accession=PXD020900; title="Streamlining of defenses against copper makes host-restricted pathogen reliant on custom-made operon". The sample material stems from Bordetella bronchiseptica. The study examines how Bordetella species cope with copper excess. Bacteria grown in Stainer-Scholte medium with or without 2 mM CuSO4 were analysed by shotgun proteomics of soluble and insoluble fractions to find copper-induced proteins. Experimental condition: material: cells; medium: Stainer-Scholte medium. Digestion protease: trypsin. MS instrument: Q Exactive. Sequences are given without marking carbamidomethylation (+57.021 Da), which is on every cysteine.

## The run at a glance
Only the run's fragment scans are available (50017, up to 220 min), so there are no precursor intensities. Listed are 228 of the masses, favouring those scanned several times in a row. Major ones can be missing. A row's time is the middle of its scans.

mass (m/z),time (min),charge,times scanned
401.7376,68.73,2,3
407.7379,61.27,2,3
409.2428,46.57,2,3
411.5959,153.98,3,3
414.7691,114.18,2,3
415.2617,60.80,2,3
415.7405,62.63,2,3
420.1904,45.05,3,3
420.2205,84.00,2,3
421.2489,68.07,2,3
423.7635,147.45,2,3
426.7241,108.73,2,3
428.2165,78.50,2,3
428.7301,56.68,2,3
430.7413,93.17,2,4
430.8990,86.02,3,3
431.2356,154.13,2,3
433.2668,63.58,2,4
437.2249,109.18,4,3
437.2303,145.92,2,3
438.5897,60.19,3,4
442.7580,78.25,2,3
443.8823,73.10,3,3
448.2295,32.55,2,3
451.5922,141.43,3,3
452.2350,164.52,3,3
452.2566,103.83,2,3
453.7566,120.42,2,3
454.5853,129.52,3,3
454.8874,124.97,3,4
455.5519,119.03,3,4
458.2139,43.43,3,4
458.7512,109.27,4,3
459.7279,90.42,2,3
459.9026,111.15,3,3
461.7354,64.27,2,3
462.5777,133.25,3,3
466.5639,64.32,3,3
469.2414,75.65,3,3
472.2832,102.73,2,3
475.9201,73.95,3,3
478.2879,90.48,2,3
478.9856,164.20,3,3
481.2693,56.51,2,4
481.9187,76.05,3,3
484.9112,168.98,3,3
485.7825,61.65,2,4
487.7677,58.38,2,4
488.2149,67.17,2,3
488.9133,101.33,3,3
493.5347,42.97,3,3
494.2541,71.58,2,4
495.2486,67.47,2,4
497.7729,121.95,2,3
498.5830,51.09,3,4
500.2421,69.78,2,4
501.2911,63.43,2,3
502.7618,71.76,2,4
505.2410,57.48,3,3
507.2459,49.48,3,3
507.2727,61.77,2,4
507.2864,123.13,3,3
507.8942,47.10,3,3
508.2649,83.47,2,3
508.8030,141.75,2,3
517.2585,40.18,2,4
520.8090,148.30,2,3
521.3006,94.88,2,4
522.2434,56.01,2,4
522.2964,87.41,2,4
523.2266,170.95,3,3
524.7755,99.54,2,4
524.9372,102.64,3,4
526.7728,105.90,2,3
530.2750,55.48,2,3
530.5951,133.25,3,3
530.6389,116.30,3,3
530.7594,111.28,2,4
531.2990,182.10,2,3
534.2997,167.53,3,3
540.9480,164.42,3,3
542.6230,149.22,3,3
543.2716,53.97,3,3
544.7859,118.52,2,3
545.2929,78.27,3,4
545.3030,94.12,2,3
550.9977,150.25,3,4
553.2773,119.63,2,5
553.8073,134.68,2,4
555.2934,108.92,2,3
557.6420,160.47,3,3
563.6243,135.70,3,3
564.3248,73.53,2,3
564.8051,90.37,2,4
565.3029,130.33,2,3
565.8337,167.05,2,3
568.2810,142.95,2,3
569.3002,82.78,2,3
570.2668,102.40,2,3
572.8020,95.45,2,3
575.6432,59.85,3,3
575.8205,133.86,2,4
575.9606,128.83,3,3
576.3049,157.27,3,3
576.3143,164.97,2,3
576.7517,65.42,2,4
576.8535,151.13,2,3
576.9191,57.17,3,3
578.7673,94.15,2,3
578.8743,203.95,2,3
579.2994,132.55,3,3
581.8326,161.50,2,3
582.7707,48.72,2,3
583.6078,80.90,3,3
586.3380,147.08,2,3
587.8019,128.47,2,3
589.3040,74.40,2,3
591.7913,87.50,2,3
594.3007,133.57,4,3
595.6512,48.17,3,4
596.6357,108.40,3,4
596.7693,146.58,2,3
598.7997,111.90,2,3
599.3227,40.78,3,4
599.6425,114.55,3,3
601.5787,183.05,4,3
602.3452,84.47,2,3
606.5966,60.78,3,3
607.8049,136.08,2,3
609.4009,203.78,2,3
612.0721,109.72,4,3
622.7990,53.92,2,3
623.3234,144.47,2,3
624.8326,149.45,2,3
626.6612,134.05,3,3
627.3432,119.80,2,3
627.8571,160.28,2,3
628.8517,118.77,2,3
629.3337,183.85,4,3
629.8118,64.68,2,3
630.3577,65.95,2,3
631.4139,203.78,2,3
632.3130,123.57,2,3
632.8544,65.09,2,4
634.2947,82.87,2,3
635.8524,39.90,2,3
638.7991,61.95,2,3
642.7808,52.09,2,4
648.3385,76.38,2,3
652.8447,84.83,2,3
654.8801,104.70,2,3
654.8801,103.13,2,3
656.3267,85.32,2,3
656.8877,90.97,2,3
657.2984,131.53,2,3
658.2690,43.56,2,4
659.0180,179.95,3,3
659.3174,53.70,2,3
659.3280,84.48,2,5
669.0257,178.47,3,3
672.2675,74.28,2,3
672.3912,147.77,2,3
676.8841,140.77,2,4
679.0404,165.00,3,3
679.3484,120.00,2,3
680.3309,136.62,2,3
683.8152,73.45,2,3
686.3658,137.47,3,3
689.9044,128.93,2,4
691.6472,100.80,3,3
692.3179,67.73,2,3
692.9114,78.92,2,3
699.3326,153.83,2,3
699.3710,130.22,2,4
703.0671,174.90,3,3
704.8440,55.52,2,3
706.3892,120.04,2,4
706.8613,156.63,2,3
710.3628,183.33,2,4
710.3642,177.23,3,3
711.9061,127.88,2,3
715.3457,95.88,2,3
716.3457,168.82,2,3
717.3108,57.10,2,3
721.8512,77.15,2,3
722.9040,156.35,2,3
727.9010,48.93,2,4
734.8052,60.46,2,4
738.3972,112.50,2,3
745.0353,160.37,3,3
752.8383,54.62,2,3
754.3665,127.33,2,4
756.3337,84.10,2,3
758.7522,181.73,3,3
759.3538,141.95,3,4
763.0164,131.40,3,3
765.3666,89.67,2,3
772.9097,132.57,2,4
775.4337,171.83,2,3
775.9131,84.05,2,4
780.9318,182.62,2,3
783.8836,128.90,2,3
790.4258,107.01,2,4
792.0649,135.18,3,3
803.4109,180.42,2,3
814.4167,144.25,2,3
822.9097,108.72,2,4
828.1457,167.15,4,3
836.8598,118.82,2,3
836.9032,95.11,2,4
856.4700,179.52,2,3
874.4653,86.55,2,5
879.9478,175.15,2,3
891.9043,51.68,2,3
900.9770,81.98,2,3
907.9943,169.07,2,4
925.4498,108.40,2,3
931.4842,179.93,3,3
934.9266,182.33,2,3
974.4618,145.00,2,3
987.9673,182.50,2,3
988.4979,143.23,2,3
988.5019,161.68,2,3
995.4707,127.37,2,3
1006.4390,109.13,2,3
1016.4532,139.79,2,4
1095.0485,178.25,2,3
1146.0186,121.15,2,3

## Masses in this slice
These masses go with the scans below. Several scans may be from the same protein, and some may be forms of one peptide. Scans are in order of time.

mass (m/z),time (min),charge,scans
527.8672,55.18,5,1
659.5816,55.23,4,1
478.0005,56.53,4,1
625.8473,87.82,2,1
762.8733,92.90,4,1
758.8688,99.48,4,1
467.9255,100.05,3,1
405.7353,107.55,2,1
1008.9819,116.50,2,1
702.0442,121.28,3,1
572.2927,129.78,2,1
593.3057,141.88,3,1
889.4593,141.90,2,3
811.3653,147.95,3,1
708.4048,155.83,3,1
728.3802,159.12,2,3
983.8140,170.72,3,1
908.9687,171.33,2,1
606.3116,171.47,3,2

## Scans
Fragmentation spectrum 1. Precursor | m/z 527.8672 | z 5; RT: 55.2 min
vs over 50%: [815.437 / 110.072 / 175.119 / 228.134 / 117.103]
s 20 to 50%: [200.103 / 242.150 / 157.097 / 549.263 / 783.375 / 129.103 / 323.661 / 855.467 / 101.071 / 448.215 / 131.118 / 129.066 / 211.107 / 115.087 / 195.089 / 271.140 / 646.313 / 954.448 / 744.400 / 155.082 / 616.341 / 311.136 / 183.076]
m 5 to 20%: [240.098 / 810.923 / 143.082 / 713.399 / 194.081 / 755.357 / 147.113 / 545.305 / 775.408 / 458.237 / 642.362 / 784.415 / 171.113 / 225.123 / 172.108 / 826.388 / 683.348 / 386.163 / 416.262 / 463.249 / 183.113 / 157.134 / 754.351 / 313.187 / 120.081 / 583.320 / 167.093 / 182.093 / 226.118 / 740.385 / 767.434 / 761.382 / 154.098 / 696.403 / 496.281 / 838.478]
What each peak is:
imm(Q)	101.071
imm(H)	110.072
y(1)	175.119
b(2)-17	211.107
b(2)	228.134
internal-QAA	271.140
y(6)^2	323.661
y(4)	448.215
y(5)	549.263
y(6)	646.313
y(12)^2	683.348
y(14)^2	775.408
y(7)	783.375
y(15)^2	810.923
Candidate: VQQAAADHGHAAILTRPDHPTGTDR
Assignment confidence: 0.90
Protein: 3-deoxy-manno-octulosonate cytidylyltransferase (kdsB, Q7WKU7)

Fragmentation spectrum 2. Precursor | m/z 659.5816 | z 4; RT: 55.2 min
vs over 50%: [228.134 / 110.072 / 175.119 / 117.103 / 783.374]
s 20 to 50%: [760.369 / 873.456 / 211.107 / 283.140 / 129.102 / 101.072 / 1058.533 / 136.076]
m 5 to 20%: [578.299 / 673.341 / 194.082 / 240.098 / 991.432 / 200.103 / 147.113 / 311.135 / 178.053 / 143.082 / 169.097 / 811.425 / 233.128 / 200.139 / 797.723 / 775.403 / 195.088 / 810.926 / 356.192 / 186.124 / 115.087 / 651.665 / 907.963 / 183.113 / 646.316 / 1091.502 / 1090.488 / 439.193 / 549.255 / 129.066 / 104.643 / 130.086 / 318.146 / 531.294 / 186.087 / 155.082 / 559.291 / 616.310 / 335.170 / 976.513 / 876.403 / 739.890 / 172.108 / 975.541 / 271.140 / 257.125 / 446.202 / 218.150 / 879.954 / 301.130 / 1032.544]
The same neutral mass as scan 1, at another charge and at about the same time. Shared peaks include scan 1's b(2), y(1), y(6), y(7), y(14)^2 and y(15)^2.
What each peak is:
imm(Q)	101.072
imm(H)	110.072
y(1)	175.119
a(2)	200.139
b(2)-17	211.107
b(2)	228.134
internal-QAA	271.140
b(3)	356.192
y(6)	646.316
y(13)^2	739.890
y(14)^2	775.403
y(7)	783.374
y(15)^2	810.926
y(15)^2 13C	811.425
y(17)^2	907.963
Candidate: VQQAAADHGHAAILTRPDHPTGTDR
Assignment confidence: 0.90
Protein: 3-deoxy-manno-octulosonate cytidylyltransferase (kdsB, Q7WKU7)

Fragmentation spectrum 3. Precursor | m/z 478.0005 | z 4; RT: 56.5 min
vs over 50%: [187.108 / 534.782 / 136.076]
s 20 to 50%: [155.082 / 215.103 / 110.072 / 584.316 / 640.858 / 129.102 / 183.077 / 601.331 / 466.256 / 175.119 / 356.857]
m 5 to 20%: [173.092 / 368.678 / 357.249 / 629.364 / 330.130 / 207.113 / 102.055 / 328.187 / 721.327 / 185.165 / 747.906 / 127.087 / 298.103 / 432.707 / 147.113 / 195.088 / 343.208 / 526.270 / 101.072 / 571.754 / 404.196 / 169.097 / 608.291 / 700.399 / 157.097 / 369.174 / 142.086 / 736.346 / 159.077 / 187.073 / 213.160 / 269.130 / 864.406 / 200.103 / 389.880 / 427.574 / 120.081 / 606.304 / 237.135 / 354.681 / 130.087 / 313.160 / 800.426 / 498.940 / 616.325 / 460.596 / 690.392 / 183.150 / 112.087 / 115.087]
What each peak is:
a(1)	102.055
imm(H)	110.072
imm(R-17)	112.087
a(2)	173.092
y(1)	175.119
b(2)-18	183.077
b(3)-18	298.103
internal-DVL	328.187
internal-DVD	330.130
y(3)	343.208
y(9)^3	356.857
y(10)^3	389.880
y(11)^3	427.574
y(12)^3	460.596
y(8)^2	466.256
y(13)^3	498.940
y(9)-17^2	526.270
y(9)^2	534.782
y(10)^2	584.316
y(11)^2	640.858
y(12)^2	690.392
y(13)^2	747.906
Candidate: EADVDVLVHGHTHRPAR
Assignment confidence: 0.99
Protein: UDP-2,3-diacylglucosamine hydrolase (lpxH, Q7WLL3)
Probable co-eluting peptide: RGHDAAQAGYDAAGSQPLK (4+, m/z 478.99): y(1) 147.113, y(3) 357.249, b(6) 608.291, y(6) 629.364, y(7) 700.399, b(7) 736.346, b(9) 864.406

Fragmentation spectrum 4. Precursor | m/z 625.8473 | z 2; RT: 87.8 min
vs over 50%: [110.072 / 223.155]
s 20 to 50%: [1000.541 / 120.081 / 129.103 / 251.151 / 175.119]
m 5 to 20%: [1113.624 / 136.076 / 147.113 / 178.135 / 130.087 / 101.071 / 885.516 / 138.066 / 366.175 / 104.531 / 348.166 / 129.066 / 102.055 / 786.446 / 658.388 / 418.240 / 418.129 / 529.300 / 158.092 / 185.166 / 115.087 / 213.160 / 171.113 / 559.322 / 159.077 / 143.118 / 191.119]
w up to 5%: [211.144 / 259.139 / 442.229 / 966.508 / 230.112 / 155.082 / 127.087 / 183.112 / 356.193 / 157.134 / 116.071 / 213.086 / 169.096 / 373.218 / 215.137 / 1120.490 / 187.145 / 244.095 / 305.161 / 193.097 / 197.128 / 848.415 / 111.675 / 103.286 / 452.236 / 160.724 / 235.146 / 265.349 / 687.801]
What each peak is:
imm(E)	102.055
imm(H)	110.072
internal-AV-28	143.118
y(1)-17	158.092
internal-AV	171.113
y(1)	175.119
a(2)	223.155
b(2)	251.151
y(9)	1000.541
y(10)	1113.624
Candidate: HLLAVNDEALR
Assignment confidence: 0.40
Protein: HTH-type transcriptional regulator PecT (L490_1321, A0ABR4R909), if the peptide is right

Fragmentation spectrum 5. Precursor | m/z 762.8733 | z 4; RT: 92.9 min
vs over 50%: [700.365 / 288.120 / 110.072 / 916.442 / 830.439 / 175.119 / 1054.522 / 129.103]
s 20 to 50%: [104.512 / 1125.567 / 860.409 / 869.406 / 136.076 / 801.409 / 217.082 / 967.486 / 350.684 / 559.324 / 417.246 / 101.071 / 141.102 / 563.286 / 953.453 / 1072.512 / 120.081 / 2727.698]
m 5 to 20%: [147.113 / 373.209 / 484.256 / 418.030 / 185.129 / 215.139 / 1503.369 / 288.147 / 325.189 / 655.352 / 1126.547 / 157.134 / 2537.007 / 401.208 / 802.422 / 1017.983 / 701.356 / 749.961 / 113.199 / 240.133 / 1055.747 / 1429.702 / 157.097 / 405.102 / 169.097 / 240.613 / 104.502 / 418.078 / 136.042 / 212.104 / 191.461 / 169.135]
What each peak is:
imm(H)	110.072
internal-GV-28	129.103
internal-AP-28	141.102
internal-GV	157.097
internal-AP	169.097
y(1)	175.119
internal-TD	217.082
internal-APA	240.133
y(6)^2	350.684
y(7)^2	401.208
y(3)	417.246
y(11)-18^2	563.286
y(6)	700.365
y(7)	801.409
b(16)-18^2	860.409
b(16)^2	869.406
y(8)	916.442
b(18)^2	953.453
y(10)-18	1054.522
y(10)	1072.512
y(11)-18	1125.567
y(11)-17	1126.547
Candidate: AM(ox)EHGHVIVVHHTDSAPAAGVDTPADLER
Assignment confidence: 0.90
Protein: 3-deoxy-manno-octulosonate cytidylyltransferase (kdsB, Q7WKU7)

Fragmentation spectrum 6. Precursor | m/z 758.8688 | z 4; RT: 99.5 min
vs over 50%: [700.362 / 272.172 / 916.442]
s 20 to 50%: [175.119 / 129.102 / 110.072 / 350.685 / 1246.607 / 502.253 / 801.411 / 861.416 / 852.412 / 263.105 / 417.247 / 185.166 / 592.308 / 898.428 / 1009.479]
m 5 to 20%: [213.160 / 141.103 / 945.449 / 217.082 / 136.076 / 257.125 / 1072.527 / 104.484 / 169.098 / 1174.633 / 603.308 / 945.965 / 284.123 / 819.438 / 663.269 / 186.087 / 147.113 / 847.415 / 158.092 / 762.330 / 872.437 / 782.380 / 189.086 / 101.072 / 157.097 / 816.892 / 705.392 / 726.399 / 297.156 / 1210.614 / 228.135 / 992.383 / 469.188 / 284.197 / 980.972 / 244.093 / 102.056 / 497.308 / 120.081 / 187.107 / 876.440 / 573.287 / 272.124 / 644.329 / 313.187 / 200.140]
Compared with scan 5, this peptide measures about 16.02 Da lighter. Shared peaks include scan 5's y(1), y(3), y(6), y(6)^2, y(7), y(8) and y(10). Shifted by that mass, divided by the ion's charge: that scan's b(16)^2 to 861.416, b(18)^2 to 945.449.
What each peak is:
imm(E)	102.056
imm(H)	110.072
internal-GV-28	129.102
internal-AP-28	141.103
internal-GV	157.097
y(1)-17	158.092
internal-AP	169.098
y(1)	175.119
internal-VI-28	185.166
internal-TD-28	189.086
internal-VI	213.160
internal-TD	217.082
internal-AGV	228.135
internal-GVD	272.124
internal-PAD	284.123
internal-PAAG	297.156
y(6)^2	350.685
y(3)	417.247
b(4)	469.188
y(5)	603.308
b(6)	663.269
y(6)	700.362
b(7)	762.330
b(14)^2	782.380
y(7)	801.411
b(15)-18^2	816.892
b(16)-18^2	852.412
b(16)^2	861.416
y(8)-18	898.428
y(8)	916.442
b(18)^2	945.449
b(19)^2	980.972
b(20)^2	1009.479
y(10)	1072.527
b(11)	1210.614
Candidate: AMEHGHVIVVHHTDSAPAAGVDTPADLER
Assignment confidence: 0.99
Protein: 3-deoxy-manno-octulosonate cytidylyltransferase (kdsB, Q7WKU7)

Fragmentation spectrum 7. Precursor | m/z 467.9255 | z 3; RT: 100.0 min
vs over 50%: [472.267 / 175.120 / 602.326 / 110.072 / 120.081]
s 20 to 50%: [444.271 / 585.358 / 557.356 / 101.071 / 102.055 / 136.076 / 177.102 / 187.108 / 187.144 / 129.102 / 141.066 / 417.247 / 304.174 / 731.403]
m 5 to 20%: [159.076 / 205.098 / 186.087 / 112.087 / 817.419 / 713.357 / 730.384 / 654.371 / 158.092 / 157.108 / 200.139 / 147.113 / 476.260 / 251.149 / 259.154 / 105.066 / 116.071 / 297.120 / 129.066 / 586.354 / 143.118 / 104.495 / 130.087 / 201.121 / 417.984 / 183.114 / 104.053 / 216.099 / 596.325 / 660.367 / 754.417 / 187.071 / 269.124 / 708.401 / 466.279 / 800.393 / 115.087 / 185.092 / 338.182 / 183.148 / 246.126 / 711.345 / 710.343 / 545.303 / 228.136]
What each peak is:
imm(Q)	101.071
imm(E)	102.055
imm(R-17)	112.087
imm(F)	120.081
y(1)-18	157.108
y(1)-17	158.092
y(1)	175.120
b(3)^2	201.121
b(2)	304.174
y(3)	417.247
a(4)	444.271
b(4)	472.267
y(4)	545.303
a(5)	557.356
b(5)	585.358
y(5)	602.326
b(6)-18	654.371
y(6)-17	713.357
y(6)	730.384
y(7)-17	800.393
y(7)	817.419
Candidate: RFPALSQGQLER
Assignment confidence: 0.99
Protein: 3-deoxy-manno-octulosonate cytidylyltransferase (kdsB, Q7WKU7)

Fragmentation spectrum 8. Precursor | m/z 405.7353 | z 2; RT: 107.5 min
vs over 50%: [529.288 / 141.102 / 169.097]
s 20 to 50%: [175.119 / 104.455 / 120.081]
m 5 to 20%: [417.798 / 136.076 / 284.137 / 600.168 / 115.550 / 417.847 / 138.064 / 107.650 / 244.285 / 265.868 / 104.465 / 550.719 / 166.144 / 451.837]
What each peak is:
a(2)	141.102
b(2)	169.097
y(1)	175.119
internal-PW	284.137
y(4)	529.288
Candidate: APIPWAR
Assignment confidence: 0.85
Protein: 3-deoxy-manno-octulosonate cytidylyltransferase (kdsB, Q7WKU7)

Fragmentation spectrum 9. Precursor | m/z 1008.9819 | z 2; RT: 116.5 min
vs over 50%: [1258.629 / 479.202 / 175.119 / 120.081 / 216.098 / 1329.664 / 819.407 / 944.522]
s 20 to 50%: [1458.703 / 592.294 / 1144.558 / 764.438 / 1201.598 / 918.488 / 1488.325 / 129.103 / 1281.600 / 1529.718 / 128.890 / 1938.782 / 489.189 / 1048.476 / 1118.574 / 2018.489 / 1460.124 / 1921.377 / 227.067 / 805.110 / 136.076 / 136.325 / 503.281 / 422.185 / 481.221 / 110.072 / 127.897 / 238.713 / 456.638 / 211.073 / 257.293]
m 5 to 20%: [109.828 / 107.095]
What each peak is:
y(1)	175.119
b(2)	216.098
y(3)	422.185
y(4)	479.202
y(5)	592.294
y(7)	819.407
y(8)	918.488
y(10)	1144.558
y(11)	1201.598
y(12)	1258.629
y(13)	1329.664
y(14)	1458.703
y(15)	1529.718
Candidate: SQGQSAEAGGPEVQVLGCSR
Assignment confidence: 0.90
Protein: PF03886 family protein (L490_1820, A0ABR4RDJ5)

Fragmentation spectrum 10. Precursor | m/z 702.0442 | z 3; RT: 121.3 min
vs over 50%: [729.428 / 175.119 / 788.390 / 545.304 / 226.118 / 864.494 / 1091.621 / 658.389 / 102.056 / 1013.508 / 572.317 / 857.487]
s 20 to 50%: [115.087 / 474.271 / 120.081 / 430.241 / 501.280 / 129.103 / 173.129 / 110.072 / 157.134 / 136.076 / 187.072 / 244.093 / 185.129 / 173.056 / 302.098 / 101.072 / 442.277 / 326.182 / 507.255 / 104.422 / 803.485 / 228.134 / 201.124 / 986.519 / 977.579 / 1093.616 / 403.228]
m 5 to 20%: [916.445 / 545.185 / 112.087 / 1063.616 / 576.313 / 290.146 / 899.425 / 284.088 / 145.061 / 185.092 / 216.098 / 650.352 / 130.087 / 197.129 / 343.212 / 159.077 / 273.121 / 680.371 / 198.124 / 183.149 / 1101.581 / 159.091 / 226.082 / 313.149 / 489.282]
What each peak is:
imm(Q)	101.072
imm(E)	102.056
imm(R-17)	112.087
a(2)	157.134
y(1)	175.119
b(2)	185.129
internal-PQS	313.149
y(3)-17	326.182
y(3)	343.212
y(4)	430.241
b(4)	442.277
y(5)	501.280
y(10)^2	507.255
y(6)	572.317
b(12)-17^2	650.352
y(8)	788.390
b(8)	864.494
y(9)-17	899.425
y(9)	916.445
b(9)	977.579
y(10)	1013.508
b(10)	1091.621
Candidate: ALTRPPVELNPQSEAASPAR
Assignment confidence: 0.99
Protein: Filamentous hemagglutinin transporter protein FhaC (fhaC, A0ABR4RJM2)
Probable co-eluting peptide: DGENEQALAAIDR (2+, m/z 701.33): b(2) 173.056, y(2) 290.146, b(3) 302.098, y(3) 403.228, y(4) 474.271, b(5) 545.185, y(5) 545.304, y(6) 658.389, y(7) 729.428, y(8) 857.487

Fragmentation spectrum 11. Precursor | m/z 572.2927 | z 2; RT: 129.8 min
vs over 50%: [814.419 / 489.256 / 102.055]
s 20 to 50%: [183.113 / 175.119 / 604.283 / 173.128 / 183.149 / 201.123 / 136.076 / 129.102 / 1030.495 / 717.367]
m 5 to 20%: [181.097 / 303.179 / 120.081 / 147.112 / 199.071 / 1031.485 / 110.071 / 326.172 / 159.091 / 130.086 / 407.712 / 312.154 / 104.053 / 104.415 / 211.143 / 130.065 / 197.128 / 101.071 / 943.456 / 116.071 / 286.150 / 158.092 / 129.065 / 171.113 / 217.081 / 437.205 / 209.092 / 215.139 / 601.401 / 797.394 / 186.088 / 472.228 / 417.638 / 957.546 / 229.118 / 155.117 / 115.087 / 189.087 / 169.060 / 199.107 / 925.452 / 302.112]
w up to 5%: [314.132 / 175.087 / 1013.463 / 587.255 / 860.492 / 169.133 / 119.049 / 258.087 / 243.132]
What each peak is:
imm(Q)	101.071
imm(E)	102.055
y(1)-17	158.092
imm(W)	159.091
a(2)	173.128
y(1)	175.119
b(2)-18	183.113
internal-PL-28	183.149
internal-SE-28	189.087
internal-SE-18	199.071
b(2)	201.123
internal-PL	211.143
internal-SE	217.081
internal-LD	229.118
y(2)-17	286.150
internal-DW	302.112
y(2)	303.179
b(3)-18	312.154
internal-SEP	314.132
internal-PLD	326.172
y(6)^2	407.712
y(3)	489.256
y(4)-17	587.255
y(4)	604.283
y(5)	717.367
y(6)-17	797.394
y(6)	814.419
y(7)-18	925.452
y(7)	943.456
y(8)-17	1013.463
y(8)	1030.495
Candidate: LSEPLDWQR
Assignment confidence: 0.99
Protein: Hydrolase, TatD family (L490_2442, A0ABR4RKL5)

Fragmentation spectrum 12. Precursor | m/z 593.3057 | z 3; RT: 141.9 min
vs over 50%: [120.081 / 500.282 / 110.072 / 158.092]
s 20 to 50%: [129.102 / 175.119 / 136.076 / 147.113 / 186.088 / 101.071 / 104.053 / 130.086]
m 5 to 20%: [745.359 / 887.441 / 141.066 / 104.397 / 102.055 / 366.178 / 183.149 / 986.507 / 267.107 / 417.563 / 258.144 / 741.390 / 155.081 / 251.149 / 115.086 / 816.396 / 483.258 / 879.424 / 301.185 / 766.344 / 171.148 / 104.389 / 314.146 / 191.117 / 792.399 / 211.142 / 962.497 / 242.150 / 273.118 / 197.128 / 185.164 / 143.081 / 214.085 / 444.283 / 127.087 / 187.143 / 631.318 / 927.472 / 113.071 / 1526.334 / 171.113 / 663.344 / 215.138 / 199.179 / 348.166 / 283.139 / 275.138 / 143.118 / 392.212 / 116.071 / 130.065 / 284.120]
What each peak is:
imm(Q)	101.071
imm(E)	102.055
imm(M)	104.053
imm(H)	110.072
a(2)	158.092
y(1)	175.119
b(2)	186.088
internal-VAA	242.150
y(2)-17	273.118
b(3)	314.146
internal-VHE-18	348.166
internal-VHE	366.178
y(4)-17	483.258
y(4)	500.282
y(5)	631.318
b(6)	663.344
y(6)	745.359
b(7)	792.399
y(7)	816.396
y(8)	887.441
b(9)	962.497
y(9)	986.507
Candidate: NAQLVHEVAANMPLDR
Assignment confidence: 0.99
Protein: Hydrolase, TatD family (L490_2442, A0ABR4RKL5)

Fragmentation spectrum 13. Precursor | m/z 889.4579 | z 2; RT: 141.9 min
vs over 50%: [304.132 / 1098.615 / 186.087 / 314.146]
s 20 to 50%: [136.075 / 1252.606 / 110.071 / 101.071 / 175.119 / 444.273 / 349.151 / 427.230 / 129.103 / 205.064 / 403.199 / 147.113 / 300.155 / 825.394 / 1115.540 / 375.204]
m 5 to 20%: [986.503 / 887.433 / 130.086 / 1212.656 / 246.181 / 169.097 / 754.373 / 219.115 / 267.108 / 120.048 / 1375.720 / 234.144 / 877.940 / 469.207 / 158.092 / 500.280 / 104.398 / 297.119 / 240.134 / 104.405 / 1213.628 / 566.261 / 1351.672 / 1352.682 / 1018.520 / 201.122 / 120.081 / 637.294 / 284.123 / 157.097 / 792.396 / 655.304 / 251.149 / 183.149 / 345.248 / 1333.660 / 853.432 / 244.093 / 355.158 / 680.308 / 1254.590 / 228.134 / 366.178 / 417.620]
The same neutral mass as scan 12, at another charge and at about the same time. Shared peaks include scan 12's b(2), b(3), b(7), y(1), y(4), y(8) and y(9).
What each peak is:
imm(Q)	101.071
imm(H)	110.071
a(2)	158.092
y(1)	175.119
b(2)	186.087
b(3)-17	297.119
internal-EVA	300.155
b(3)	314.146
internal-VHE	366.178
b(4)	427.230
y(4)	500.280
b(7)	792.396
y(8)	887.433
y(9)	986.503
y(10)	1115.540
y(11)	1252.606
y(12)-18	1333.660
y(12)	1351.672
y(12) 13C	1352.682
Candidate: NAQLVHEVAANMPLDR
Assignment confidence: 0.99
Protein: Hydrolase, TatD family (L490_2442, A0ABR4RKL5)
Probable co-eluting peptide: VGM(ox)VYNPGEANSVVVVK (2+, m/z 889.46): y(1) 147.113, b(2) 157.097, y(2) 246.181, b(3) 304.132, y(3) 345.248, b(4) 403.199, b(5) 566.261, b(6) 680.308, y(11) 1098.615, y(12) 1212.656, y(13) 1375.720

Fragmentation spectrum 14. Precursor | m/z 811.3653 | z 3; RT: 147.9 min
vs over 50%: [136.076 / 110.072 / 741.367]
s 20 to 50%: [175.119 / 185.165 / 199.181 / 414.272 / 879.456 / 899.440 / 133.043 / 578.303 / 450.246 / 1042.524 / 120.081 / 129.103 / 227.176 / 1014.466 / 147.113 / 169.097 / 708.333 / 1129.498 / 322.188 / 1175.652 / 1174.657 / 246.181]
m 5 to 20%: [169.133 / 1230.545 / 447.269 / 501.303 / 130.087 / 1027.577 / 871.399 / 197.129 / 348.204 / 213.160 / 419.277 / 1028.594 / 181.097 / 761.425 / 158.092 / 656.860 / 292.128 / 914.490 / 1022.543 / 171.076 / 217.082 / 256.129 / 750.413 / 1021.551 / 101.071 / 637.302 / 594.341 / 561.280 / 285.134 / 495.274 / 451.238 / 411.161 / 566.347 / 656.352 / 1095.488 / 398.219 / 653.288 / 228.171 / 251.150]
What each peak is:
imm(Q)	101.071
imm(H)	110.072
imm(F)	120.081
imm(C(cam))	133.043
imm(Y)	136.076
y(1)-17	158.092
y(1)	175.119
a(2)	199.181
internal-TD	217.082
b(2)	227.176
internal-YQ	292.128
y(2)	322.188
internal-THGD	411.161
y(3)	450.246
y(4)-17	561.280
y(4)	578.303
y(5)	741.367
b(7)	750.413
b(8)	879.456
y(7)	899.440
y(8)	1014.466
b(9)	1042.524
y(9)	1129.498
y(10)	1230.545
Candidate: ILLTHGDEYCTDDSAYQQFR
Assignment confidence: 0.99
Protein: UDP-2,3-diacylglucosamine hydrolase (lpxH, Q7WLL3)
Probable co-eluting peptide: VPLHFINAEVSPAVK (2+, m/z 810.96): y(1) 147.113, b(2) 197.129, y(2) 246.181, y(4) 414.272, b(4) 447.269, y(5) 501.303, b(5) 594.341, y(9) 914.490, b(9) 1021.551, y(10) 1027.577

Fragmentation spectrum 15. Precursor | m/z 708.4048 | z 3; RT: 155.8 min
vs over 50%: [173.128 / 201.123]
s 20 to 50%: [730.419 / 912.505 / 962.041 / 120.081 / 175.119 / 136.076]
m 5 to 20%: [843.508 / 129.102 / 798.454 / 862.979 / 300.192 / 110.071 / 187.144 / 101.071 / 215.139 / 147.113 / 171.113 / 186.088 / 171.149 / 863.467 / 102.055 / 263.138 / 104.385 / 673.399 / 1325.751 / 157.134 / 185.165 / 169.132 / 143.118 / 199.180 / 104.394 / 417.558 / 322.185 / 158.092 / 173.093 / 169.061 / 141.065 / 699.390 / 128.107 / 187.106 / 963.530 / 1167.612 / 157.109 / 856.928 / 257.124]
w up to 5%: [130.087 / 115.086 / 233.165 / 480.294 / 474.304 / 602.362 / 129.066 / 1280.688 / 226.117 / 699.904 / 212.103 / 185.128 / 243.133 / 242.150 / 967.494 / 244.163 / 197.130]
What each peak is:
imm(Q)	101.071
imm(E)	102.055
internal-GA	129.066
internal-IG-28	143.118
y(1)-18	157.109
y(1)-17	158.092
internal-IG	171.113
a(2)	173.128
y(1)	175.119
internal-VS	187.106
internal-TI-28	187.144
internal-TI-18	197.130
b(2)	201.123
internal-PGG	212.103
internal-TI	215.139
internal-QL	242.150
internal-GAQ	257.124
b(3)	300.192
y(4)	474.304
y(5)	602.362
y(6)	673.399
y(7)	730.419
b(7)	798.454
y(8)	843.508
y(17)^2	862.979
y(18)^2	912.505
y(19)^2	962.041
b(12)	1167.612
b(13)	1280.688
y(14)	1325.751
Candidate: SIVVENRPGGGTIIGAQLVSR
Assignment confidence: 0.99
Protein: Tripartite tricarboxylate transporter family receptor (L490_0483, A0ABR4R760)

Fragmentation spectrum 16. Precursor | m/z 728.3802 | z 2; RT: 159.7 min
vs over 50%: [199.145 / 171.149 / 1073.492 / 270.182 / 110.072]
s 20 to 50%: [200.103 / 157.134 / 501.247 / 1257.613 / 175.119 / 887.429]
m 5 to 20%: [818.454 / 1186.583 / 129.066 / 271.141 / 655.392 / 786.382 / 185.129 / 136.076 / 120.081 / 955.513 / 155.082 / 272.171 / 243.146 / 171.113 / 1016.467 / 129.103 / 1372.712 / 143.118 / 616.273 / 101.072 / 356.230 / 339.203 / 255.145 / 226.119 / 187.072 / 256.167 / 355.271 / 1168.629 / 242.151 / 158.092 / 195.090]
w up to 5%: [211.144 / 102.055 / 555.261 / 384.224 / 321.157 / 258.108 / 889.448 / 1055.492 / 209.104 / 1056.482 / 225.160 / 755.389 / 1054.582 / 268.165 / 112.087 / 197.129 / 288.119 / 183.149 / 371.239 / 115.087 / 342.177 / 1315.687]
What each peak is:
imm(E)	102.055
imm(R-17)	112.087
imm(Y)	136.076
internal-VA-28	143.118
internal-AI-28	157.134
y(1)-17	158.092
internal-VA	171.113
a(2)	171.149
y(1)	175.119
internal-AI	185.129
internal-GE	187.072
b(2)	199.145
internal-AIG	242.151
b(3)	270.182
internal-GET	288.119
y(2)-17	321.157
y(3)	501.247
y(4)	616.273
y(6)	786.382
y(7)	887.429
b(10)	955.513
y(8)	1016.467
y(9)	1073.492
y(10)	1186.583
y(11)	1257.613
Candidate: VVAIGETGLDYYR
Assignment confidence: 0.99
Protein: Hydrolase, TatD family (L490_2442, A0ABR4RKL5)
Probable co-eluting peptide: AGAALAFAHGFNVHYGQVVPR (3+, m/z 728.05): b(2) 129.066, b(3) 200.103, b(4) 271.141, y(2) 272.171, y(3) 371.239, b(5) 384.224, y(6) 655.392, y(7) 818.454, y(9) 1054.582, y(10) 1168.629, y(11) 1315.687, y(12) 1372.712

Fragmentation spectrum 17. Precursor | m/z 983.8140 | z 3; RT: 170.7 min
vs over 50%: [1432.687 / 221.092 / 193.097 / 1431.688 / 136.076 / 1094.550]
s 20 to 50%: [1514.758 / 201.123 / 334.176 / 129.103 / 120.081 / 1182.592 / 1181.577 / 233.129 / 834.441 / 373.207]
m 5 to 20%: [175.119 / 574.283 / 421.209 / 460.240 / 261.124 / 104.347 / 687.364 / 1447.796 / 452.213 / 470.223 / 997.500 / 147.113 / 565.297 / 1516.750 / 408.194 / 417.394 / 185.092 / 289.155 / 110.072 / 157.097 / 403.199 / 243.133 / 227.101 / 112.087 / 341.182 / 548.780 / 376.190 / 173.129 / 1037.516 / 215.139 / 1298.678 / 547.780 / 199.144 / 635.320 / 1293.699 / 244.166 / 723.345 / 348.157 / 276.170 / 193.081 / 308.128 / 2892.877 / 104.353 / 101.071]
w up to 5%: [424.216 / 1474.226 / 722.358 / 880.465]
What each peak is: nothing assigned
Candidate: unassigned

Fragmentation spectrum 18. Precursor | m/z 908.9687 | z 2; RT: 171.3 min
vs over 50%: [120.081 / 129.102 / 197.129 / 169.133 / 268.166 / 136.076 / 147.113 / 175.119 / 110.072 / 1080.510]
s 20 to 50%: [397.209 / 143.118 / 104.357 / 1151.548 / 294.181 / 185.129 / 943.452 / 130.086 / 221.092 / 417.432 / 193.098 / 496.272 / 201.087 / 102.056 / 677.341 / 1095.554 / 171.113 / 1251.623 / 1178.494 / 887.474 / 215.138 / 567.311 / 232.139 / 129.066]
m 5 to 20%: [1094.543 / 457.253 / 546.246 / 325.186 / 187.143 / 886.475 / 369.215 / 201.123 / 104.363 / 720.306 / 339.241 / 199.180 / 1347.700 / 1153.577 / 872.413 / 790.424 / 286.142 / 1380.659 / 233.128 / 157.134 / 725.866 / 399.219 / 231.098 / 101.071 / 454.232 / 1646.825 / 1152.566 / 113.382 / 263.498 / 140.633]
What each peak is:
imm(E)	102.056
imm(H)	110.072
imm(F)	120.081
y(1)-18	129.102
y(1)-17	130.086
a(2)	143.118
y(1)	147.113
b(2)	171.113
b(3)	268.166
y(2)	294.181
internal-PVAE	397.209
b(6)	567.311
y(7)	872.413
y(8)	943.452
y(9)	1080.510
y(10)	1151.548
y(15)	1646.825
Candidate: GIPVAEVAHASTENFFK
Assignment confidence: 0.99
Protein: Hydrolase, TatD family (L490_2442, A0ABR4RKL5)

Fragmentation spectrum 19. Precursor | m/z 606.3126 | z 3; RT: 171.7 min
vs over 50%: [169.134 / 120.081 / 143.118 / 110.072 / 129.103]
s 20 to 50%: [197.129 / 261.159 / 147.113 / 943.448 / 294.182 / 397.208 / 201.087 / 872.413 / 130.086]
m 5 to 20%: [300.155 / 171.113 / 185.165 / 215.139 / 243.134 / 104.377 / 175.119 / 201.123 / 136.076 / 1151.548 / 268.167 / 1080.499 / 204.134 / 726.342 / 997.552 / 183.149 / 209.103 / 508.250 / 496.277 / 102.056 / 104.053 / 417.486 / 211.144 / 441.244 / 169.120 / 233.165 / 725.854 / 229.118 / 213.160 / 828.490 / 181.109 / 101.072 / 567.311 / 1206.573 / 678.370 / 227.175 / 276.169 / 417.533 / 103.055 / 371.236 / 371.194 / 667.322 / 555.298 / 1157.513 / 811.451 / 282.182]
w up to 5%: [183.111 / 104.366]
The same neutral mass as scan 18, at another charge and at about the same time. Recurring here: scan 18's b(3), b(6), y(1), y(2), y(7), y(8), y(9) and y(10).
What each peak is:
imm(E)	102.056
imm(H)	110.072
imm(F)	120.081
y(1)-18	129.103
y(1)-17	130.086
a(2)	143.118
y(1)	147.113
internal-PV-28	169.134
b(2)	171.113
internal-AH-28	181.109
internal-IP-28	183.149
internal-PV	197.129
internal-AE	201.087
internal-EV-28	201.123
internal-AH	209.103
internal-IP	211.144
internal-EV	229.118
b(3)	268.167
y(2)-18	276.169
y(2)	294.182
internal-VAE	300.155
internal-AEVA	371.194
internal-PVAE	397.208
y(3)	441.244
internal-PVAEV	496.277
y(4)	555.298
b(6)	567.311
y(13)^2	725.854
y(7)	872.413
y(8)	943.448
y(9)	1080.499
y(10)	1151.548
Candidate: GIPVAEVAHASTENFFK
Assignment confidence: 0.99
Protein: Hydrolase, TatD family (L490_2442, A0ABR4RKL5)

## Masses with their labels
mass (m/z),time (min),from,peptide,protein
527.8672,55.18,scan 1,VQQAAADHGHAAILTRPDHPTGTDR,kdsB
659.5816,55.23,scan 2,VQQAAADHGHAAILTRPDHPTGTDR,kdsB
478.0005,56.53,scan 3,EADVDVLVHGHTHRPAR,lpxH
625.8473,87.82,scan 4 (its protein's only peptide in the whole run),HLLAVNDEALR (only a guess),"HTH-type transcriptional regulator PecT (A0ABR4R909), if the peptide is right (rests on one peptide)"
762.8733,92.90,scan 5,AM(ox)EHGHVIVVHHTDSAPAAGVDTPADLER,kdsB
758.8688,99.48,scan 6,AMEHGHVIVVHHTDSAPAAGVDTPADLER,kdsB
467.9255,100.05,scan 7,RFPALSQGQLER,kdsB
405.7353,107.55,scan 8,APIPWAR,kdsB
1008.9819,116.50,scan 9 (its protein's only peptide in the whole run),SQGQSAEAGGPEVQVLGCSR,PF03886 family protein (A0ABR4RDJ5) (rests on one peptide)
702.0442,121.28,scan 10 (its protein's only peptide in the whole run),ALTRPPVELNPQSEAASPAR,fhaC (rests on one peptide)
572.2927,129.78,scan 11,LSEPLDWQR,"Hydrolase, TatD family (A0ABR4RKL5)"
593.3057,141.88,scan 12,NAQLVHEVAANMPLDR,"Hydrolase, TatD family (A0ABR4RKL5)"
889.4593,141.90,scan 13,NAQLVHEVAANMPLDR,"Hydrolase, TatD family (A0ABR4RKL5)"
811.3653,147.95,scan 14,ILLTHGDEYCTDDSAYQQFR,lpxH
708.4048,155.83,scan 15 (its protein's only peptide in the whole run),SIVVENRPGGGTIIGAQLVSR,Tripartite tricarboxylate transporter family receptor (A0ABR4R760) (rests on one peptide)
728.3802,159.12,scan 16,VVAIGETGLDYYR,"Hydrolase, TatD family (A0ABR4RKL5)"
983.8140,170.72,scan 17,unassigned,-
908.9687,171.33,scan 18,GIPVAEVAHASTENFFK,"Hydrolase, TatD family (A0ABR4RKL5)"
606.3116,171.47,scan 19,GIPVAEVAHASTENFFK,"Hydrolase, TatD family (A0ABR4RKL5)"

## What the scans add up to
- Scans 1, 2, 5, 6, 7 and 8: 4 peptides of 3-deoxy-manno-octulosonate cytidylyltransferase (kdsB, Q7WKU7). These scans cover residues 54-78, 159-165, 197-208 and 217-245 of its 254 residues.
- Scans 3 and 14: 2 peptides of UDP-2,3-diacylglucosamine hydrolase (lpxH, Q7WLL3). These scans cover residues 119-138 and 194-210 of its 258 residues.
- Scans 11, 12, 13, 16, 18 and 19: 4 peptides of Hydrolase, TatD family (L490_2442, A0ABR4RKL5). These scans cover residues 89-110, 184-199 and 236-252 of its 259 residues.